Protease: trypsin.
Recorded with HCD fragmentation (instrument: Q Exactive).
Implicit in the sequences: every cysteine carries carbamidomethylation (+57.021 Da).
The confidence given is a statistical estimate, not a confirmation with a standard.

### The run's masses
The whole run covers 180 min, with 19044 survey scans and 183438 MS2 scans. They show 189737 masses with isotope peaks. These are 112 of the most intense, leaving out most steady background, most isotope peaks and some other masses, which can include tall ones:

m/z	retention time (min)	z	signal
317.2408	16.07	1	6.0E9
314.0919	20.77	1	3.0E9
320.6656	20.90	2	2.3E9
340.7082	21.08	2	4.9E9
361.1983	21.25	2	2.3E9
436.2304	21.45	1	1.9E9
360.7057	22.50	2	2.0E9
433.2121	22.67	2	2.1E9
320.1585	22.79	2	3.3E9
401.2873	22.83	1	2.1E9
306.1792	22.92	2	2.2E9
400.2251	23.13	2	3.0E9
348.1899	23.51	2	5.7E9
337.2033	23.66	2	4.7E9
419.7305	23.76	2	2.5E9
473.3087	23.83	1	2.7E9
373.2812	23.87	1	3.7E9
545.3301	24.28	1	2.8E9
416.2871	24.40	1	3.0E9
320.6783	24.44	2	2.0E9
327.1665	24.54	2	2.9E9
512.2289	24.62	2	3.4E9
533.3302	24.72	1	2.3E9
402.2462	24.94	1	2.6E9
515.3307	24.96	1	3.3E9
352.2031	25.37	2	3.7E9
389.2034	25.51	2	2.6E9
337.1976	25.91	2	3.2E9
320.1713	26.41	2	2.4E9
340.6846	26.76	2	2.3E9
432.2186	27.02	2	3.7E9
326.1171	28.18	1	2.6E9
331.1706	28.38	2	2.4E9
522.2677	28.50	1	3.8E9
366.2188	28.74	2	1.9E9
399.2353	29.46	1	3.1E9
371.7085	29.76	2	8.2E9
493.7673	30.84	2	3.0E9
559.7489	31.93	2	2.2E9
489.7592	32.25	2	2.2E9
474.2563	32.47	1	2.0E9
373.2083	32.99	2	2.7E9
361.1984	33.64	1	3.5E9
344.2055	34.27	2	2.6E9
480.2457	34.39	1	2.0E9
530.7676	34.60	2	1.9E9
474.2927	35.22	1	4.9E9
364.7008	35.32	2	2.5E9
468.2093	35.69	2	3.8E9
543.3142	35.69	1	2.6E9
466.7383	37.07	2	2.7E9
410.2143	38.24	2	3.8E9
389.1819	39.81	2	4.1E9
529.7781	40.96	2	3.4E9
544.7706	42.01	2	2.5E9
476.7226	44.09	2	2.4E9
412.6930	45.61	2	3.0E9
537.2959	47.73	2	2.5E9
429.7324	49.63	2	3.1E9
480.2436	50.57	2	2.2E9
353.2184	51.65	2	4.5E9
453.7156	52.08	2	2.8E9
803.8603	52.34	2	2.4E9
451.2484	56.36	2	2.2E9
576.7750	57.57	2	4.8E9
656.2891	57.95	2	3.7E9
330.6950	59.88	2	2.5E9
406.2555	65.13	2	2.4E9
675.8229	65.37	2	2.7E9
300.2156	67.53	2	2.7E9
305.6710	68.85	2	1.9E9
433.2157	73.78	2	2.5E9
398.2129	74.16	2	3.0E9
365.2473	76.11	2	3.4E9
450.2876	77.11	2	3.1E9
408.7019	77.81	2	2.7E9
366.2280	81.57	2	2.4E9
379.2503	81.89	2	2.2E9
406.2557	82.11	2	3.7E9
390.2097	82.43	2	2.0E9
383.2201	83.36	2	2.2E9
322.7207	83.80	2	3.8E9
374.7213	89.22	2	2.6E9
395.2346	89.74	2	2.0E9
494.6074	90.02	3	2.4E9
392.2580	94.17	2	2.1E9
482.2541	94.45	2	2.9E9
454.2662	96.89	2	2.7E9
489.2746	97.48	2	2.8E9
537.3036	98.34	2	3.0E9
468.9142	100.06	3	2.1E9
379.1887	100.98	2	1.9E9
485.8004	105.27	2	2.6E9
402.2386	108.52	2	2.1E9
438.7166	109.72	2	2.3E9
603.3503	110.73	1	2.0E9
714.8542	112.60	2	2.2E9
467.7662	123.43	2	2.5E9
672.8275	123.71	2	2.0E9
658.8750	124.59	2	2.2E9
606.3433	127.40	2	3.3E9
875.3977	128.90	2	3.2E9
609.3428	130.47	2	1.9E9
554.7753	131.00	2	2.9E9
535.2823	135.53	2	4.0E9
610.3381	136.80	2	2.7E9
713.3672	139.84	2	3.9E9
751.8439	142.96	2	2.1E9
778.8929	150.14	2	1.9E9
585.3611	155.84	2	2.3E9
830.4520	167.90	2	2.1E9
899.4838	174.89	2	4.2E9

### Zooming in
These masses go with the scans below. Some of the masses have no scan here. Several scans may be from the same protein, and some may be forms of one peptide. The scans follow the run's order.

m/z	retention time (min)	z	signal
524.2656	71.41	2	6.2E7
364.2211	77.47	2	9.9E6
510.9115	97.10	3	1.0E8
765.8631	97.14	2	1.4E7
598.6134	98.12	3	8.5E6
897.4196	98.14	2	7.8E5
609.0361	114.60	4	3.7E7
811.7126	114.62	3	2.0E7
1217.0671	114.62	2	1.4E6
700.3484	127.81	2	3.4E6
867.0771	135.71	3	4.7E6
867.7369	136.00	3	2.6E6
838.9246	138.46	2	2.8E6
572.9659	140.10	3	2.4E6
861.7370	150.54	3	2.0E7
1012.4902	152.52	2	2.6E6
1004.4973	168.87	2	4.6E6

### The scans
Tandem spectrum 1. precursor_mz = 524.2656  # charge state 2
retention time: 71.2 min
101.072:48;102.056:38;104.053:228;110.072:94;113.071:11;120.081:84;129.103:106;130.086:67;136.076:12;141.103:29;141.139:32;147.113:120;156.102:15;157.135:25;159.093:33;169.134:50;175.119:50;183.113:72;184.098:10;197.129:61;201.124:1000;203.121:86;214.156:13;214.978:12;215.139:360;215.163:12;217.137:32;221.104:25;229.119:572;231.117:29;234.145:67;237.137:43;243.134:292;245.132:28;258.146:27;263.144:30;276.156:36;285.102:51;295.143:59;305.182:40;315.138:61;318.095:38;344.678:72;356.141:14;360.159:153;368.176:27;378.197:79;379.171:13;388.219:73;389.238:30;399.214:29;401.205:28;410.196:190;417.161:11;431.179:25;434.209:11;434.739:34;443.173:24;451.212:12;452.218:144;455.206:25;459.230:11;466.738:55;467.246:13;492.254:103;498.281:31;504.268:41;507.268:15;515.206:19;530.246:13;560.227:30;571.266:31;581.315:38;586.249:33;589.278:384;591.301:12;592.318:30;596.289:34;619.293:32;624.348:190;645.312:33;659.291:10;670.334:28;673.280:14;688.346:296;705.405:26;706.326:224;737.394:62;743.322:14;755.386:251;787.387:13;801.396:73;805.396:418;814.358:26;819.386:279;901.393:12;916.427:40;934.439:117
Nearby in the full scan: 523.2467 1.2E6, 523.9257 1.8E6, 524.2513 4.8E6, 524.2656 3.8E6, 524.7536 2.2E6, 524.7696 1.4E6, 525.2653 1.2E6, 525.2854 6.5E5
Assignment: LEVSDDLEK
Match probability: 0.99
Peak annotations: 102.056 [imm E] | 129.103 [y1-H2O] | 130.086 [y1-NH3] | 147.113 [y1] | 215.139 [a2] | 243.134 [b2] | 258.146 [y2-H2O] | 276.156 [y2] | 318.095 [internal SDD] | 389.238 [y3] | 417.161 [internal VSDD] | 431.179 [internal EVSD] | 504.268 [y4] | 619.293 [y5] | 659.291 [b6] | 706.326 [y6] | 787.387 [y7-H2O] | 805.396 [y7] | 916.427 [y8-H2O] | 934.439 [y8]

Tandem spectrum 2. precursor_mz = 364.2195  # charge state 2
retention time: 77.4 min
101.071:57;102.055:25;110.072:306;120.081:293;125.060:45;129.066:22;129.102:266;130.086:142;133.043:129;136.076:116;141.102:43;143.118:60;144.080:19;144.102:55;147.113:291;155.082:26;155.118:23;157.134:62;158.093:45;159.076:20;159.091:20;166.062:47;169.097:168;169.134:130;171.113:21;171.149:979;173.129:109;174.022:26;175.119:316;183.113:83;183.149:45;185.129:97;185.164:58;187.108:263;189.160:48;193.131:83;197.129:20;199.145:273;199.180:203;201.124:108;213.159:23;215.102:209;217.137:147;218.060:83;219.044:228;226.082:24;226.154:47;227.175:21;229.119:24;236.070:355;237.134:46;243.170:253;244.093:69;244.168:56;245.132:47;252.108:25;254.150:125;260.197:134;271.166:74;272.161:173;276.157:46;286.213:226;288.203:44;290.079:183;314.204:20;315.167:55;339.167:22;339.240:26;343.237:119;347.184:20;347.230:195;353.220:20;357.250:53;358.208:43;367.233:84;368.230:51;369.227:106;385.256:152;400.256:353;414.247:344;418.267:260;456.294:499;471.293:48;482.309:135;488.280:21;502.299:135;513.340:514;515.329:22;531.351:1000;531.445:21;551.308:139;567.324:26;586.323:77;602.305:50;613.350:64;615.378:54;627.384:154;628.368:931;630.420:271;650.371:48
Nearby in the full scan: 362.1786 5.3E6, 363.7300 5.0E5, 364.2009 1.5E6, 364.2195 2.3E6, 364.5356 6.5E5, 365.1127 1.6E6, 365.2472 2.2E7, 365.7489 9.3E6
Assignment: VDLGVPK
Match probability: 0.90
Other possibilities: VDGVPLK 0.10
Peak annotations (first sequence): 129.102 [y1-H2O] | 130.086 [y1-NH3] | 147.113 [y1] | 187.108 [a2] | 215.102 [b2] | 226.154 [y2-H2O] | 244.168 [y2] | 254.150 [internal GVP] | 343.237 [y3] | 367.233 [internal LGVP] | 400.256 [y4] | 513.340 [y5] | 628.368 [y6]

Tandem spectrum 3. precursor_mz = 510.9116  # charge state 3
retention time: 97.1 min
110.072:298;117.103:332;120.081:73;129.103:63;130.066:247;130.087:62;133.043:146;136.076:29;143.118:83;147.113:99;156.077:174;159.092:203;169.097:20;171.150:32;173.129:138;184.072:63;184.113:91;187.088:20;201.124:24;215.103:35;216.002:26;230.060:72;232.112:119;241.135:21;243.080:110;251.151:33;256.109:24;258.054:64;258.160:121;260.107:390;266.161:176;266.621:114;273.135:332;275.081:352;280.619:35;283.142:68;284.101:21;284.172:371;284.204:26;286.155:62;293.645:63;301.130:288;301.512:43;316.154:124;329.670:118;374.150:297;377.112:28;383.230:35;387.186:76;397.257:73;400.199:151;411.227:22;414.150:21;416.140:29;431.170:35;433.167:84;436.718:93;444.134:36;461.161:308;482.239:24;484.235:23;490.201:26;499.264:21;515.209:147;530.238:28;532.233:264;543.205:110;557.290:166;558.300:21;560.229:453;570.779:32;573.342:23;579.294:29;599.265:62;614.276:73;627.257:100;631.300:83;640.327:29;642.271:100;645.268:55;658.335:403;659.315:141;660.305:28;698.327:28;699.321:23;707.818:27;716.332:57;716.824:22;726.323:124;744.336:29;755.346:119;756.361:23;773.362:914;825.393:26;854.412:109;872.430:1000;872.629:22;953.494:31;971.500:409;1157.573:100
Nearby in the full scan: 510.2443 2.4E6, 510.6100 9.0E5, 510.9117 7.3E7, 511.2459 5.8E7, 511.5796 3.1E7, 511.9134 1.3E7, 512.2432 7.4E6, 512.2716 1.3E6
Assignment: VCNWVVDTCLHK
Match probability: 0.99
Peak annotations: 110.072 [imm H] | 129.103 [y1-H2O] | 130.087 [y1-NH3] | 133.043 [imm C(cam)] | 147.113 [y1] | 159.092 [imm W] | 215.103 [internal VD] | 232.112 [a2] | 251.151 [internal LH] | 258.160 [internal WV-CO] | 260.107 [b2] | 266.161 [y2-H2O] | 273.135 [internal NW-CO] | 275.081 [internal CN] | 284.172 [y2] | 286.155 [internal WV] | 301.130 [internal NW] | 329.670 [y5^2] | 374.150 [b3] | 377.112 [internal DTC] | 387.186 [y6^2] | 397.257 [y3] | 400.199 [internal NWV] | 436.718 [y7^2] | 461.161 [internal CNW] | 490.201 [internal DTCL] | 499.264 [internal NWVV] | 532.233 [a4] | 543.205 [b4-NH3] | 557.290 [y4] | 560.229 [b4] | 570.779 [y9-NH3^2] | 579.294 [y9^2] | 640.327 [y5-H2O] | 642.271 [b5-NH3] | 658.335 [y5] | 707.818 [y11-NH3^2] | 716.332 [y11^2] | 755.346 [y6-H2O] | 773.362 [y6] | 872.430 [y7] | 953.494 [y8-H2O] | 971.500 [y8] | 1157.573 [y9]

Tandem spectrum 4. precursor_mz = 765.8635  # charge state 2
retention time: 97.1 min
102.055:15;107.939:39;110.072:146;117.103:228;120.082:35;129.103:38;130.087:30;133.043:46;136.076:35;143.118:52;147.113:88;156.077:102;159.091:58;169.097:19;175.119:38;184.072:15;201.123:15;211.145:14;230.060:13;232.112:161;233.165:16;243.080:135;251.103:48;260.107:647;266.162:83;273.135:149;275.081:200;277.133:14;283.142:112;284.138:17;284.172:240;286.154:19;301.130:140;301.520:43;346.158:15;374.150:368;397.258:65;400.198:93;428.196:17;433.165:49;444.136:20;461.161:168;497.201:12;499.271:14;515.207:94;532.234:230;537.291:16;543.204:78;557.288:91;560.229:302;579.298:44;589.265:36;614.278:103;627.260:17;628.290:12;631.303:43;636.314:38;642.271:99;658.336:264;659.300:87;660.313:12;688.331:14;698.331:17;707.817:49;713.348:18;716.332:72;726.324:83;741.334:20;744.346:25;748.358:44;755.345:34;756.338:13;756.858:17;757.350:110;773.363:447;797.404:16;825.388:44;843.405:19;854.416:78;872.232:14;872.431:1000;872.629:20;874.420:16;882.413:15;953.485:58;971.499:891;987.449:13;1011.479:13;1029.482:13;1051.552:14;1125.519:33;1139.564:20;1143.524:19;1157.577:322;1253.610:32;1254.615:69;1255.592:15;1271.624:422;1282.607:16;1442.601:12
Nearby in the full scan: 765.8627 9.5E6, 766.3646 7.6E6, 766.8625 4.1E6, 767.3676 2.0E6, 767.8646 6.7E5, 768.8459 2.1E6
The same neutral mass as scan 3, at another charge and at about the same time. Shared peaks include scan 3's y4, y5, y6, y7, y8, y9, y9^2 and y11^2.
Assignment: VCNWVVDTCLHK
Match probability: 0.99
Peak annotations: 110.072 [imm H] | 129.103 [y1-H2O] | 130.087 [y1-NH3] | 133.043 [imm C(cam)] | 147.113 [y1] | 159.091 [imm W] | 232.112 [a2] | 260.107 [b2] | 266.162 [y2-H2O] | 273.135 [internal NW-CO] | 275.081 [internal CN] | 284.172 [y2] | 286.154 [internal WV] | 301.130 [internal NW] | 346.158 [a3] | 374.150 [b3] | 397.258 [y3] | 400.198 [internal NWV] | 461.161 [internal CNW] | 499.271 [internal NWVV] | 532.234 [a4] | 543.204 [b4-NH3] | 557.288 [y4] | 560.229 [b4] | 579.298 [y9^2] | 631.303 [a5] | 636.314 [y10^2] | 642.271 [b5-NH3] | 658.336 [y5] | 659.300 [b5] | 707.817 [y11-NH3^2] | 716.332 [y11^2] | 741.334 [b6-NH3] | 755.345 [y6-H2O] | 756.338 [y6-NH3] | 756.858 [precursor-H2O^2] | 757.350 [precursor-NH3^2] | 773.363 [y6] | 854.416 [y7-H2O] | 872.431 [y7] | 953.485 [y8-H2O] | 971.499 [y8] | 1139.564 [y9-H2O] | 1157.577 [y9] | 1253.610 [y10-H2O] | 1271.624 [y10]

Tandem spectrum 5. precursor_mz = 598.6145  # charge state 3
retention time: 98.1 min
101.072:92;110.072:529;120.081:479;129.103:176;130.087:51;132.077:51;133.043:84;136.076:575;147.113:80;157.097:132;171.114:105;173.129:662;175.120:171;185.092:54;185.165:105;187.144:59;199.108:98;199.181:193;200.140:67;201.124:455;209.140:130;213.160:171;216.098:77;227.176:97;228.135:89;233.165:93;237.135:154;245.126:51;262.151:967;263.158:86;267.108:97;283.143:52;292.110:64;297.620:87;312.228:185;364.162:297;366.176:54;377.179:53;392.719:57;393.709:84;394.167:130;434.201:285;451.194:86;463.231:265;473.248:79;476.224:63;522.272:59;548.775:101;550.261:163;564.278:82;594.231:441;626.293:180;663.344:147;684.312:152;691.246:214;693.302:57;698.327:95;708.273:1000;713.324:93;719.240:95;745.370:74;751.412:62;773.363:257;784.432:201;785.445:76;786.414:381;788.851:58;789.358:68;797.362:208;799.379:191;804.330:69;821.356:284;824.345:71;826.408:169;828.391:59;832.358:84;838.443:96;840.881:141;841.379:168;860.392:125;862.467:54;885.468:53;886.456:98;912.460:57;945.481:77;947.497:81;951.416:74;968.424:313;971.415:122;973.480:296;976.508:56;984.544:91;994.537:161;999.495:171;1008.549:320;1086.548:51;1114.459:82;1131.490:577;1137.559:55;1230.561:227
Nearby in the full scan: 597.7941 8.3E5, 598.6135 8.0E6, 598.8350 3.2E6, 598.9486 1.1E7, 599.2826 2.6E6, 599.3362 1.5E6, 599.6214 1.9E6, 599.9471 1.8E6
Assignment: ISPEHVYFINCGDSR
Match probability: 0.99
Peak annotations: 110.072 [imm H] | 120.081 [imm F] | 133.043 [imm C(cam)] | 136.076 [imm Y] | 157.097 [internal SP-CO] | 173.129 [a2] | 175.120 [y1] | 185.092 [internal SP] | 200.140 [internal IN-CO] | 201.124 [b2] | 209.140 [internal HV-CO] | 228.135 [internal IN] | 237.135 [internal HV] | 245.126 [y2-NH3] | 262.151 [y2] | 267.108 [internal EH] | 297.620 [y5^2] | 364.162 [internal PEH] | 366.176 [internal EHV] | 377.179 [y3] | 434.201 [y4] | 451.194 [internal SPEH] | 463.231 [internal PEHV] | 564.278 [b5] | 594.231 [y5] | 626.293 [internal PEHVY] | 663.344 [b6] | 684.312 [y11^2] | 691.246 [y6-NH3] | 708.273 [y6] | 773.363 [internal PEHVYF] | 788.851 [y13-NH3^2] | 789.358 [y13-NH3^2 M+1] | 797.362 [y13^2] | 804.330 [y7-NH3] | 821.356 [y7] | 826.408 [b7] | 832.358 [y14-NH3^2] | 840.881 [y14^2] | 841.379 [y14^2 M+1] | 945.481 [a8] | 968.424 [y8] | 973.480 [b8] | 1114.459 [y9-NH3] | 1131.490 [y9] | 1230.561 [y10]

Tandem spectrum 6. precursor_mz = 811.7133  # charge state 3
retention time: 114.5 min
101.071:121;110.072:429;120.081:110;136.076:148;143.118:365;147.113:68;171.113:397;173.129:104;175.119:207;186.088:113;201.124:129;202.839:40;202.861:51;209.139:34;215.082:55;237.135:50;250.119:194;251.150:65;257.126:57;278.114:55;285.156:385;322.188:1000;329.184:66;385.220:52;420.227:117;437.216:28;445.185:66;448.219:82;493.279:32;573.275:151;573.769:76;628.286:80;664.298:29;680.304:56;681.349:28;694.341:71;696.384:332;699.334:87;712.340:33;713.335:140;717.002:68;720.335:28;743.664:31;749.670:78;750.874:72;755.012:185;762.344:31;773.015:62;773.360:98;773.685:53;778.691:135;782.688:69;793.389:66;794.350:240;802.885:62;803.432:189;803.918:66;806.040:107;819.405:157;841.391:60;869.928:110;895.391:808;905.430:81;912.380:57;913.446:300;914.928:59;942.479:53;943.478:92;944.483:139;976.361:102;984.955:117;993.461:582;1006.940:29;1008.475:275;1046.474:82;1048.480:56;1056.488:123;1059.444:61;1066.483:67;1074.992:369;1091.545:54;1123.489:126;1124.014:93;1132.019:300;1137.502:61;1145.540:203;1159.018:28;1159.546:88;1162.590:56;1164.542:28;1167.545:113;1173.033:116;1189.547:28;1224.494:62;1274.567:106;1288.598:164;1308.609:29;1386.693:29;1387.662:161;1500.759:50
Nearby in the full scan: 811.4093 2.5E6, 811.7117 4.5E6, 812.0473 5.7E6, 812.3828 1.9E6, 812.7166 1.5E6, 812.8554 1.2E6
Assignment: VANYCSTHLLEHITNNEDFR
Match probability: 0.99
Peak annotations: 110.072 [imm H] | 120.081 [imm F] | 136.076 [imm Y] | 143.118 [a2] | 171.113 [b2] | 175.119 [y1] | 186.088 [internal AN] | 250.119 [internal NY-CO] | 251.150 [internal HL] | 278.114 [internal NY] | 285.156 [b3] | 322.188 [y2] | 329.184 [internal ITN] | 420.227 [a4] | 437.216 [y3] | 448.219 [b4] | 493.279 [internal HLLE] | 573.275 [y9^2] | 680.304 [y5] | 694.341 [y11^2] | 713.335 [b12^2] | 717.002 [y17^3] | 750.874 [y12^2] | 755.012 [y18^3] | 778.691 [y19^3] | 794.350 [y6] | 806.040 [precursor-NH3^3] | 819.405 [y13^2] | 869.928 [y14^2] | 895.391 [y7] | 913.446 [y15^2] | 984.955 [y16-NH3^2] | 993.461 [y16^2] | 1008.475 [y8] | 1046.474 [b9] | 1056.488 [b18^2] | 1066.483 [y17-NH3^2] | 1074.992 [y17^2] | 1123.489 [y18-NH3^2] | 1132.019 [y18^2] | 1145.540 [y9] | 1159.018 [y19-NH3^2] | 1159.546 [b10] | 1167.545 [y19^2] | 1274.567 [y10] | 1288.598 [b11] | 1387.662 [y11] | 1500.759 [y12]

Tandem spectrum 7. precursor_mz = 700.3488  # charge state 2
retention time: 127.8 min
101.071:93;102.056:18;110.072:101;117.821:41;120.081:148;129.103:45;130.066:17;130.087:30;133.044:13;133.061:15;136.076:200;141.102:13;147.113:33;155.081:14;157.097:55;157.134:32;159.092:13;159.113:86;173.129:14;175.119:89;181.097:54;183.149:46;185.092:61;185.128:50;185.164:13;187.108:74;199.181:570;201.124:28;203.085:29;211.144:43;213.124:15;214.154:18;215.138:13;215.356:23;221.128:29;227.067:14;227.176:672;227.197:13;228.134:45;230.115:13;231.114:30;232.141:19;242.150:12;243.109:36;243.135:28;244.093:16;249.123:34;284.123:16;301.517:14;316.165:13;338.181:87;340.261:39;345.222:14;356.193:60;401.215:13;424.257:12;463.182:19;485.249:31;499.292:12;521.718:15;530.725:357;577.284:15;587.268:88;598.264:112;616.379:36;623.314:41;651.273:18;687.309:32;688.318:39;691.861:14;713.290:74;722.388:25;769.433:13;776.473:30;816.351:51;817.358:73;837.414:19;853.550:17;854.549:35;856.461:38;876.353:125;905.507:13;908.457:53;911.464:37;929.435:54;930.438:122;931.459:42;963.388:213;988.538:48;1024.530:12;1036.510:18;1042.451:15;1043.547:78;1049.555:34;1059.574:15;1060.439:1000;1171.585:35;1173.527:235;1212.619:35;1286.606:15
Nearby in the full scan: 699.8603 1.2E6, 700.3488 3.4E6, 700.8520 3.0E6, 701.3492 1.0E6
Assignment: IILPSYDMEYR
Match probability: 0.99
Peak annotations: 102.056 [imm E] | 136.076 [imm Y] | 157.097 [internal PS-CO] | 175.119 [y1] | 183.149 [internal LP-CO] | 185.092 [internal PS] | 199.181 [a2] | 211.144 [internal LP] | 227.176 [b2] | 338.181 [y2] | 340.261 [b3] | 463.182 [internal PSYD] | 521.718 [y8-H2O^2] | 530.725 [y8^2] | 587.268 [y9^2] | 598.264 [y4] | 713.290 [y5] | 876.353 [y6] | 963.388 [y7] | 1060.439 [y8] | 1173.527 [y9] | 1286.606 [y10]
Probably co-isolated: LNQLLESDYFR (2+, m/z 699.36): 228.134 [b2] | 356.193 [b3] | 485.249 [y3] | 687.309 [y5] | 816.351 [y6] | 929.435 [y7]

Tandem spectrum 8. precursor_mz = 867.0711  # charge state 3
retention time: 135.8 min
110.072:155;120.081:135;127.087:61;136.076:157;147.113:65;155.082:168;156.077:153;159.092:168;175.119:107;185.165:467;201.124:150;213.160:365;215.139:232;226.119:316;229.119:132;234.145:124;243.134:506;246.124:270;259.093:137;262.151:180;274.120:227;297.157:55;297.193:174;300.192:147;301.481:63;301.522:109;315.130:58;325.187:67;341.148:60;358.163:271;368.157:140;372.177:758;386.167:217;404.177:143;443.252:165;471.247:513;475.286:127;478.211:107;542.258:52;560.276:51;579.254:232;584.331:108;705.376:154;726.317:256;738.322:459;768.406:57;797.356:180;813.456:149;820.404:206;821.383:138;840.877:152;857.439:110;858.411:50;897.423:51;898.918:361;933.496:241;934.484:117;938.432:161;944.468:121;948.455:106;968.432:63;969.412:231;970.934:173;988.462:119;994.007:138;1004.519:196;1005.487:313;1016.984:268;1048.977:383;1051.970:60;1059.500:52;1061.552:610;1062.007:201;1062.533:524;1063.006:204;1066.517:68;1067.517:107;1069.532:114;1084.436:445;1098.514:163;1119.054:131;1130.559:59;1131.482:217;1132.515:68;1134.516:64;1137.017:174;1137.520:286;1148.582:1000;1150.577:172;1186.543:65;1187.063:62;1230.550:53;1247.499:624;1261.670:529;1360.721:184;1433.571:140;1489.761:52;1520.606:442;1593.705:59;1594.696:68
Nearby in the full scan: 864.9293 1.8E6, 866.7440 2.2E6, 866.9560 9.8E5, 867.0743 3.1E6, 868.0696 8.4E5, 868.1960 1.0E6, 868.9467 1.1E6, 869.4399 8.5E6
Compared with scan 5, this peptide measures about 805.37 Da heavier. Recurring here: that scan's y1, y2, y8, y9, y10, y13^2 and y14^2.
Assignment: SGSTAVGVM[Oxidation]ISPEHVYFINCGDSR
Match probability: 0.90
Peak annotations: 110.072 [imm H] | 120.081 [imm F] | 136.076 [imm Y] | 175.119 [y1] | 262.151 [y2] | 315.130 [b4-H2O] | 386.167 [b5-H2O] | 404.177 [b5] | 542.258 [b7-H2O] | 560.276 [b7] | 797.356 [y13^2] | 840.877 [y14^2] | 897.423 [y15^2] | 968.432 [y8] | 970.934 [y16^2] | 988.462 [b11-H2O] | 1016.984 [y18-CH4SO^2] | 1048.977 [y18^2] | 1066.517 [y19-CH4SO^2] | 1098.514 [y19^2] | 1131.482 [y9] | 1230.550 [y10] | 1593.705 [y13] | 1594.696 [y13 M+1]

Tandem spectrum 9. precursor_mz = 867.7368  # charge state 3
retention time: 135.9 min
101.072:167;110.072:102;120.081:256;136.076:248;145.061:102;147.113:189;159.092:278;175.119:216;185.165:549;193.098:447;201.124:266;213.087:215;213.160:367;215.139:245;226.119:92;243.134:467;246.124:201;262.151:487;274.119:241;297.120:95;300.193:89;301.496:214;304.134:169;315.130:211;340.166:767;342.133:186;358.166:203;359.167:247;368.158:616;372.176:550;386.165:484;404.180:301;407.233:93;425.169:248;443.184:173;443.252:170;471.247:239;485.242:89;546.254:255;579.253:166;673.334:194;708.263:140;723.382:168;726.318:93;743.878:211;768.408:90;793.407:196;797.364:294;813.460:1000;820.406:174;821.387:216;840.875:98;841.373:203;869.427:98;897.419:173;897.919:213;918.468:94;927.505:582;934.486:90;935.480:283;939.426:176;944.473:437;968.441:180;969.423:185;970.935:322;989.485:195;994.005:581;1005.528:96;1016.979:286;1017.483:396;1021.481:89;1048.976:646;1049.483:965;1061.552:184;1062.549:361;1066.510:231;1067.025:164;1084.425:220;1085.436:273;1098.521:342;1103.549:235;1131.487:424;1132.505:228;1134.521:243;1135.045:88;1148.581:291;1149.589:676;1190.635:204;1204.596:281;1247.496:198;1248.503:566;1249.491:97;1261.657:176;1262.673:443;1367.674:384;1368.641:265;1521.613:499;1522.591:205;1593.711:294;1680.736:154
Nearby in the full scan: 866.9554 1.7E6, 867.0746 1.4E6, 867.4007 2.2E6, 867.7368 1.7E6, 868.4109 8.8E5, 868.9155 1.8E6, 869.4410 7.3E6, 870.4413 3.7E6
Assignment: SGSTAVGVM[Oxidation]ISPEHVYFINCGDSR at M+2
Match probability: 0.99
Peak annotations: 110.072 [imm H] | 120.081 [imm F] | 136.076 [imm Y] | 145.061 [b2] | 175.119 [y1] | 262.151 [y2] | 304.134 [internal GVM[Oxidation]] | 315.130 [b4-H2O] | 359.167 [y3-H2O] | 386.165 [b5-H2O] | 404.180 [b5] | 485.242 [b6-H2O] | 708.263 [y6] | 797.364 [y13^2] | 840.875 [y14^2] | 841.373 [y14^2 M+1] | 897.419 [y15^2] | 897.919 [y15^2 M+1] | 968.441 [y8] | 970.935 [y16^2] | 1016.979 [y18-CH4SO^2] | 1017.483 [y18-CH4SO^2 M+1] | 1048.976 [y18^2] | 1049.483 [y18^2 M+1] | 1066.510 [y19-CH4SO^2] | 1098.521 [y19^2] | 1103.549 [b12] | 1131.487 [y9] | 1593.711 [y13] | 1680.736 [y14]

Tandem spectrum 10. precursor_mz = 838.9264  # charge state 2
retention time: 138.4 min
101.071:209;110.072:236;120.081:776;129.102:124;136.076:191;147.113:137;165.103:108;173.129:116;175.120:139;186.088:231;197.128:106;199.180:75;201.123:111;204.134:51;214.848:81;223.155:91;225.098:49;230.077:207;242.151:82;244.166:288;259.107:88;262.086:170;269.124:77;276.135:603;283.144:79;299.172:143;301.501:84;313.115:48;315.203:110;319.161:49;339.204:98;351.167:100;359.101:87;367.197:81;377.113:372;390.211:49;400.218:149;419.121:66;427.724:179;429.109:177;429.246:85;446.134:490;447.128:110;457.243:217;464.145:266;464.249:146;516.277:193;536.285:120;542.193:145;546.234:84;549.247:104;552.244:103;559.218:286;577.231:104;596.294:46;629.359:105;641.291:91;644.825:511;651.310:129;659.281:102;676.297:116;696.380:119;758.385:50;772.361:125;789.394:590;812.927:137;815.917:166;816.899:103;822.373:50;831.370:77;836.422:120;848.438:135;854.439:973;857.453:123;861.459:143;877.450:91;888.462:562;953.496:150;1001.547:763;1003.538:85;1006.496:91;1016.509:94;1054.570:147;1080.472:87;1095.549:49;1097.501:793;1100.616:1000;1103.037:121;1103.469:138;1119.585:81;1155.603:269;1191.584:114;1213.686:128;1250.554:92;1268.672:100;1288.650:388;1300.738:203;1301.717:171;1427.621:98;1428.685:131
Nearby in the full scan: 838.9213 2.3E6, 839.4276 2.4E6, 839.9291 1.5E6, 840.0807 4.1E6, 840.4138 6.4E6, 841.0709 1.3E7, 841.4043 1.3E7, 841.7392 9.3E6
Assignment: DNM[Oxidation]SIVLVCLSNAPK
Match probability: 0.90
Peak annotations: 129.102 [y1-H2O] | 147.113 [y1] | 230.077 [b2] | 244.166 [y2] | 313.115 [b3-CH4SO] | 315.203 [y3] | 359.101 [b3-H2O] | 377.113 [b3] | 429.246 [y4] | 446.134 [b4-H2O] | 464.145 [b4] | 516.277 [y5] | 559.218 [b5-H2O] | 577.231 [b5] | 629.359 [y6] | 676.297 [b6] | 772.361 [b7-NH3] | 1001.547 [y9] | 1100.616 [y10] | 1300.738 [y12]

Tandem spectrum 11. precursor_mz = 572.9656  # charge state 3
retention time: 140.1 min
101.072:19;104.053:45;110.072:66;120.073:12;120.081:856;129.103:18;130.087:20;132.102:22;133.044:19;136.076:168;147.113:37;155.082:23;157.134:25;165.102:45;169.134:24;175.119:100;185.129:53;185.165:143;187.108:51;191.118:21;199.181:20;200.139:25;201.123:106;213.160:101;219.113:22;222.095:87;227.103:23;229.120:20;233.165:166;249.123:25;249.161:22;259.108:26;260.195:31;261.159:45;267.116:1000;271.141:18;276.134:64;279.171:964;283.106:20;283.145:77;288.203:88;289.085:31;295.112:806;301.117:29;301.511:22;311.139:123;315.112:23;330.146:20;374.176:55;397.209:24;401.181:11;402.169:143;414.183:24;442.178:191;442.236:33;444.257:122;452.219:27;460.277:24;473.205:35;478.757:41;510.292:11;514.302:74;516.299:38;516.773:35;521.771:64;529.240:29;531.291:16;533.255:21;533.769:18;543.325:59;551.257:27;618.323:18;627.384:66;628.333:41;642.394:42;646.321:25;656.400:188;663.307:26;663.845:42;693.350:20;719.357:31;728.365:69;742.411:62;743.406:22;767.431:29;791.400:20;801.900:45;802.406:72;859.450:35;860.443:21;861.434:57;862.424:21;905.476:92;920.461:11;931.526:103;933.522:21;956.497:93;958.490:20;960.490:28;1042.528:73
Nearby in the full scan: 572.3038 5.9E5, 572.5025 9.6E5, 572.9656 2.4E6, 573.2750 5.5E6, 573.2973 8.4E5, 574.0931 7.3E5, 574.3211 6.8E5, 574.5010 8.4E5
Assignment: LFEGNIHYDIPEIR at M+1
Match probability: 0.98
Peak annotations: 110.072 [imm H] | 120.081 [imm F] | 136.076 [imm Y] | 175.119 [y1] | 233.165 [a2] | 261.159 [b2] | 283.106 [internal EGN-H2O] | 288.203 [y2] | 301.117 [internal EGN] | 514.302 [y4] | 521.771 [y8^2] | 529.240 [internal IHYD] | 627.384 [y5] | 663.845 [y11^2] | 719.357 [y12-H2O^2] | 728.365 [y12^2] | 742.411 [y6] | 801.900 [y13^2] | 802.406 [y13^2 M+1] | 905.476 [y7] | 1042.528 [y8]

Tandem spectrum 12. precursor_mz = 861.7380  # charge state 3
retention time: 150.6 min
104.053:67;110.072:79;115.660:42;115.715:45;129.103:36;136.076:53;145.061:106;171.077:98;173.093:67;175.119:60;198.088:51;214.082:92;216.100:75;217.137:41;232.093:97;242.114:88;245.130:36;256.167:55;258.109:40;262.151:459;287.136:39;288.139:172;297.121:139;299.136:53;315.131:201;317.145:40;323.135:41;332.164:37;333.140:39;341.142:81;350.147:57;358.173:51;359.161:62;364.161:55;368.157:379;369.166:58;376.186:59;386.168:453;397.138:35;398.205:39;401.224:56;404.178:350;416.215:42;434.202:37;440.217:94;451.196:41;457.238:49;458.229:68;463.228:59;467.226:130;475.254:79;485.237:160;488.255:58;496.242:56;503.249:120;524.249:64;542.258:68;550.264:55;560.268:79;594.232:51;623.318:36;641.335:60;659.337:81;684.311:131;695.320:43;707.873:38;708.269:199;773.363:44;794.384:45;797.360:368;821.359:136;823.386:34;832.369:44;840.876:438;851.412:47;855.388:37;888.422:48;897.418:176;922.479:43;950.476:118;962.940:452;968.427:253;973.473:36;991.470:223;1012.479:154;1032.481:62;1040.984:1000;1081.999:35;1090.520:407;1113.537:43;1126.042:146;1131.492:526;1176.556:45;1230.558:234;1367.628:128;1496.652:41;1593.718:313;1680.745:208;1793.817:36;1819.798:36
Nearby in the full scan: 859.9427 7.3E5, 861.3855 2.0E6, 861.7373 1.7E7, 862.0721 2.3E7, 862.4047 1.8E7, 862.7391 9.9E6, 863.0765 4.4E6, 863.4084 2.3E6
Relative to scan 8, this peptide measures about 16.00 Da lighter. Shared peaks include scan 8's y2, y8, y9, y10, y13, y13^2, y14^2 and y15^2. Moved by the same mass, divided by the ion's charge: scan 8's y16^2 to 962.940, y18^2 to 1040.984, y19^2 to 1090.520.
Assignment: SGSTAVGVMISPEHVYFINCGDSR
Match probability: 0.99
Peak annotations: 104.053 [imm M] | 110.072 [imm H] | 136.076 [imm Y] | 145.061 [b2] | 173.093 [internal TA] | 175.119 [y1] | 214.082 [b3-H2O] | 217.137 [internal MI-CO] | 232.093 [b3] | 245.130 [internal MI] | 256.167 [internal VGV] | 262.151 [y2] | 288.139 [internal GVM] | 315.131 [b4-H2O] | 317.145 [internal GSTA] | 332.164 [internal MIS] | 333.140 [b4] | 364.161 [internal PEH] | 376.186 [a5] | 386.168 [b5-H2O] | 401.224 [internal GVMI] | 404.178 [b5] | 434.202 [y4] | 451.196 [internal SPEH] | 463.228 [internal PEHV] | 475.254 [a6] | 485.237 [b6-H2O] | 503.249 [b6] | 542.258 [b7-H2O] | 560.268 [b7] | 594.232 [y5] | 659.337 [b8] | 684.311 [y11^2] | 708.269 [y6] | 773.363 [internal PEHVYF] | 797.360 [y13^2] | 821.359 [y7] | 832.369 [y14-NH3^2] | 840.876 [y14^2] | 888.422 [y15-H2O^2] | 897.418 [y15^2] | 962.940 [y16^2] | 968.427 [y8] | 1012.479 [y17^2] | 1032.481 [y18-NH3^2] | 1040.984 [y18^2] | 1081.999 [y19-NH3^2] | 1090.520 [y19^2] | 1126.042 [y20^2] | 1131.492 [y9] | 1176.556 [y21^2] | 1230.558 [y10] | 1367.628 [y11] | 1496.652 [y12] | 1593.718 [y13] | 1680.745 [y14] | 1793.817 [y15]

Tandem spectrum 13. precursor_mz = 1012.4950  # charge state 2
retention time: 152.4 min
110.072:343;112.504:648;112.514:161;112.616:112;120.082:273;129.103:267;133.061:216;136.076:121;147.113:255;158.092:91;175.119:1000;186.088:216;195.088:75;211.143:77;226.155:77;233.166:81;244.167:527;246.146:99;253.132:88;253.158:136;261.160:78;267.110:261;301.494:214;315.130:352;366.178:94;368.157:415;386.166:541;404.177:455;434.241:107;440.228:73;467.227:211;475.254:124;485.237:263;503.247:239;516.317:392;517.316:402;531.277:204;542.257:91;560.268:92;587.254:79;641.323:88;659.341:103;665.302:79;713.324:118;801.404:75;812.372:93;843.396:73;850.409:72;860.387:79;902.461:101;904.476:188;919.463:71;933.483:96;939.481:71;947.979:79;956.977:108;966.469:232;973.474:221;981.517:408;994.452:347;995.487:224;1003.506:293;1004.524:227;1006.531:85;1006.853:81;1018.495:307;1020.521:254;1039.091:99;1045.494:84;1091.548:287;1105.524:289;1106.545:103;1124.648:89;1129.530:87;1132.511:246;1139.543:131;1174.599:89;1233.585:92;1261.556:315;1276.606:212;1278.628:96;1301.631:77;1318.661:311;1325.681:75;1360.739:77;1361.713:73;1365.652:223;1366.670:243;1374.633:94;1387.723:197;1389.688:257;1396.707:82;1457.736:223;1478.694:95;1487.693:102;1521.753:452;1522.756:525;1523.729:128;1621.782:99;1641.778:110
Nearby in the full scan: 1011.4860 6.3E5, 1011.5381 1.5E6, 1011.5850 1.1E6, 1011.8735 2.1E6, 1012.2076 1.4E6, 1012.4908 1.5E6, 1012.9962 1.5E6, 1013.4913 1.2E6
Relative to scan 8, this peptide measures about 575.22 Da lighter. Recurring here: that scan's b5 and b7. Moved by the same mass: that scan's y13 to 1018.495 (y8 here).
Assignment: SGSTAVGVM[Oxidation]ISPEHVYFIN
Match probability: 0.90
Peak annotations: 110.072 [imm H] | 120.082 [imm F] | 133.061 [y1] | 136.076 [imm Y] | 246.146 [y2] | 315.130 [b4-H2O] | 366.178 [internal EHV] | 386.166 [b5-H2O] | 404.177 [b5] | 475.254 [a6] | 485.237 [b6-H2O] | 503.247 [b6] | 542.257 [b7-H2O] | 560.268 [b7] | 641.323 [b8-H2O] | 659.341 [b8] | 919.463 [b10] | 1003.506 [precursor-H2O^2] | 1018.495 [y8] | 1105.524 [y9] | 1365.652 [y11] | 1457.736 [y13-CH4SO] | 1521.753 [y13] | 1522.756 [y13 M+1]

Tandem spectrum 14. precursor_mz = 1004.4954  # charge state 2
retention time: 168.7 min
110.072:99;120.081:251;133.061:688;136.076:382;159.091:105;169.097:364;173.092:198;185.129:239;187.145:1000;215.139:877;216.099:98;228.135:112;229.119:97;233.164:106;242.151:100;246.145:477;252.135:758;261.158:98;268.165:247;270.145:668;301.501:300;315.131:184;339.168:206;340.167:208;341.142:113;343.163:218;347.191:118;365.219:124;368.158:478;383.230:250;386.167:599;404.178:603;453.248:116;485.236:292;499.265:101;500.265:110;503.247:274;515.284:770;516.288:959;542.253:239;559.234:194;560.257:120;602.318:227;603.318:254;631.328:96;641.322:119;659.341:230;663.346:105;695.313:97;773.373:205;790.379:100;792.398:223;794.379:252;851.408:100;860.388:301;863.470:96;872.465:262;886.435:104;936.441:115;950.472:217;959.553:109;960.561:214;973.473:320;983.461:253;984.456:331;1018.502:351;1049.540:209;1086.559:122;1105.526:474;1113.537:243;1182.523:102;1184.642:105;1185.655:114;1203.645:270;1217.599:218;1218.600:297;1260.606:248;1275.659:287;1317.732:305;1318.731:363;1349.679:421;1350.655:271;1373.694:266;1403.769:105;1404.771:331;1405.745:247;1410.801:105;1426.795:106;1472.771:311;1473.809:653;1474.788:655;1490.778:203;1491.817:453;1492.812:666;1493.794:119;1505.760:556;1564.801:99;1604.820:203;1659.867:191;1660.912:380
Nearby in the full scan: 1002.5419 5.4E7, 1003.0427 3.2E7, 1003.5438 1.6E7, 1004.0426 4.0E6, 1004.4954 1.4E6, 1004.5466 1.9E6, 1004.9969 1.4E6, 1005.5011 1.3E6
Against scan 13, this peptide measures about 16.00 Da lighter. Shared peaks include that scan's b5, b6, b7, b8, y1, y2, y8 and y9. Moved by the same mass: scan 13's y11 to 1349.679, y13 to 1505.760.
Assignment: SGSTAVGVMISPEHVYFIN
Match probability: 0.99
Peak annotations: 110.072 [imm H] | 120.081 [imm F] | 133.061 [y1] | 136.076 [imm Y] | 228.135 [y2-H2O] | 229.119 [y2-NH3] | 246.145 [y2] | 315.131 [b4-H2O] | 386.167 [b5-H2O] | 404.178 [b5] | 485.236 [b6-H2O] | 503.247 [b6] | 542.253 [b7-H2O] | 560.257 [b7] | 641.322 [b8-H2O] | 659.341 [b8] | 790.379 [b9] | 792.398 [y6] | 1018.502 [y8] | 1105.526 [y9] | 1218.600 [y10] | 1349.679 [y11] | 1505.760 [y13] | 1604.820 [y14]

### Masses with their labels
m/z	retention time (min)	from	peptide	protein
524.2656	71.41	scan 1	LEVSDDLEK	PPM1B
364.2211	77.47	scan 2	VDLGVPK	NRP2
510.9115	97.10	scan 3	VCNWVVDTCLHK	PPM1B
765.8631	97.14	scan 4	VCNWVVDTCLHK	PPM1B
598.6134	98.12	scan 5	ISPEHVYFINCGDSR	PPM1B
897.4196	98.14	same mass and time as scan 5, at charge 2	ISPEHVYFINCGDSR	PPM1B
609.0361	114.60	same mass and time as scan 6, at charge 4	VANYCSTHLLEHITNNEDFR	PPM1B
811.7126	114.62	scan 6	VANYCSTHLLEHITNNEDFR	PPM1B
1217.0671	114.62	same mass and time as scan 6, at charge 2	VANYCSTHLLEHITNNEDFR	PPM1B
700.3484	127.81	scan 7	IILPSYDMEYR	NRP2
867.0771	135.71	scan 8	SGSTAVGVM[Oxidation]ISPEHVYFINCGDSR	PPM1B
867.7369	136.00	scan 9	SGSTAVGVM[Oxidation]ISPEHVYFINCGDSR at M+2	PPM1B
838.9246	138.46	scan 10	DNM[Oxidation]SIVLVCLSNAPK	PPM1B
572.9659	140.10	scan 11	LFEGNIHYDIPEIR at M+1	NRP2
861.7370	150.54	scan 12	SGSTAVGVMISPEHVYFINCGDSR	PPM1B
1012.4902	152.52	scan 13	SGSTAVGVM[Oxidation]ISPEHVYFIN	PPM1B
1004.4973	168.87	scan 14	SGSTAVGVMISPEHVYFIN	PPM1B

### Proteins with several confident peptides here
- Scans 1, 3, 4, 5, 6, 8, 9, 10, 12, 13 and 14: 7 peptides of Protein phosphatase 1B (PPM1B, A0A8V0ZE41). These scans cover residues 67-86, 130-153, 262-282 and 286-300 of its 479 residues.
- Scans 2, 7 and 11: 3 peptides of Neuropilin (NRP2, A0A8V1A7H4). These scans cover residues 490-496, 548-561 and 763-773 of its 957 residues.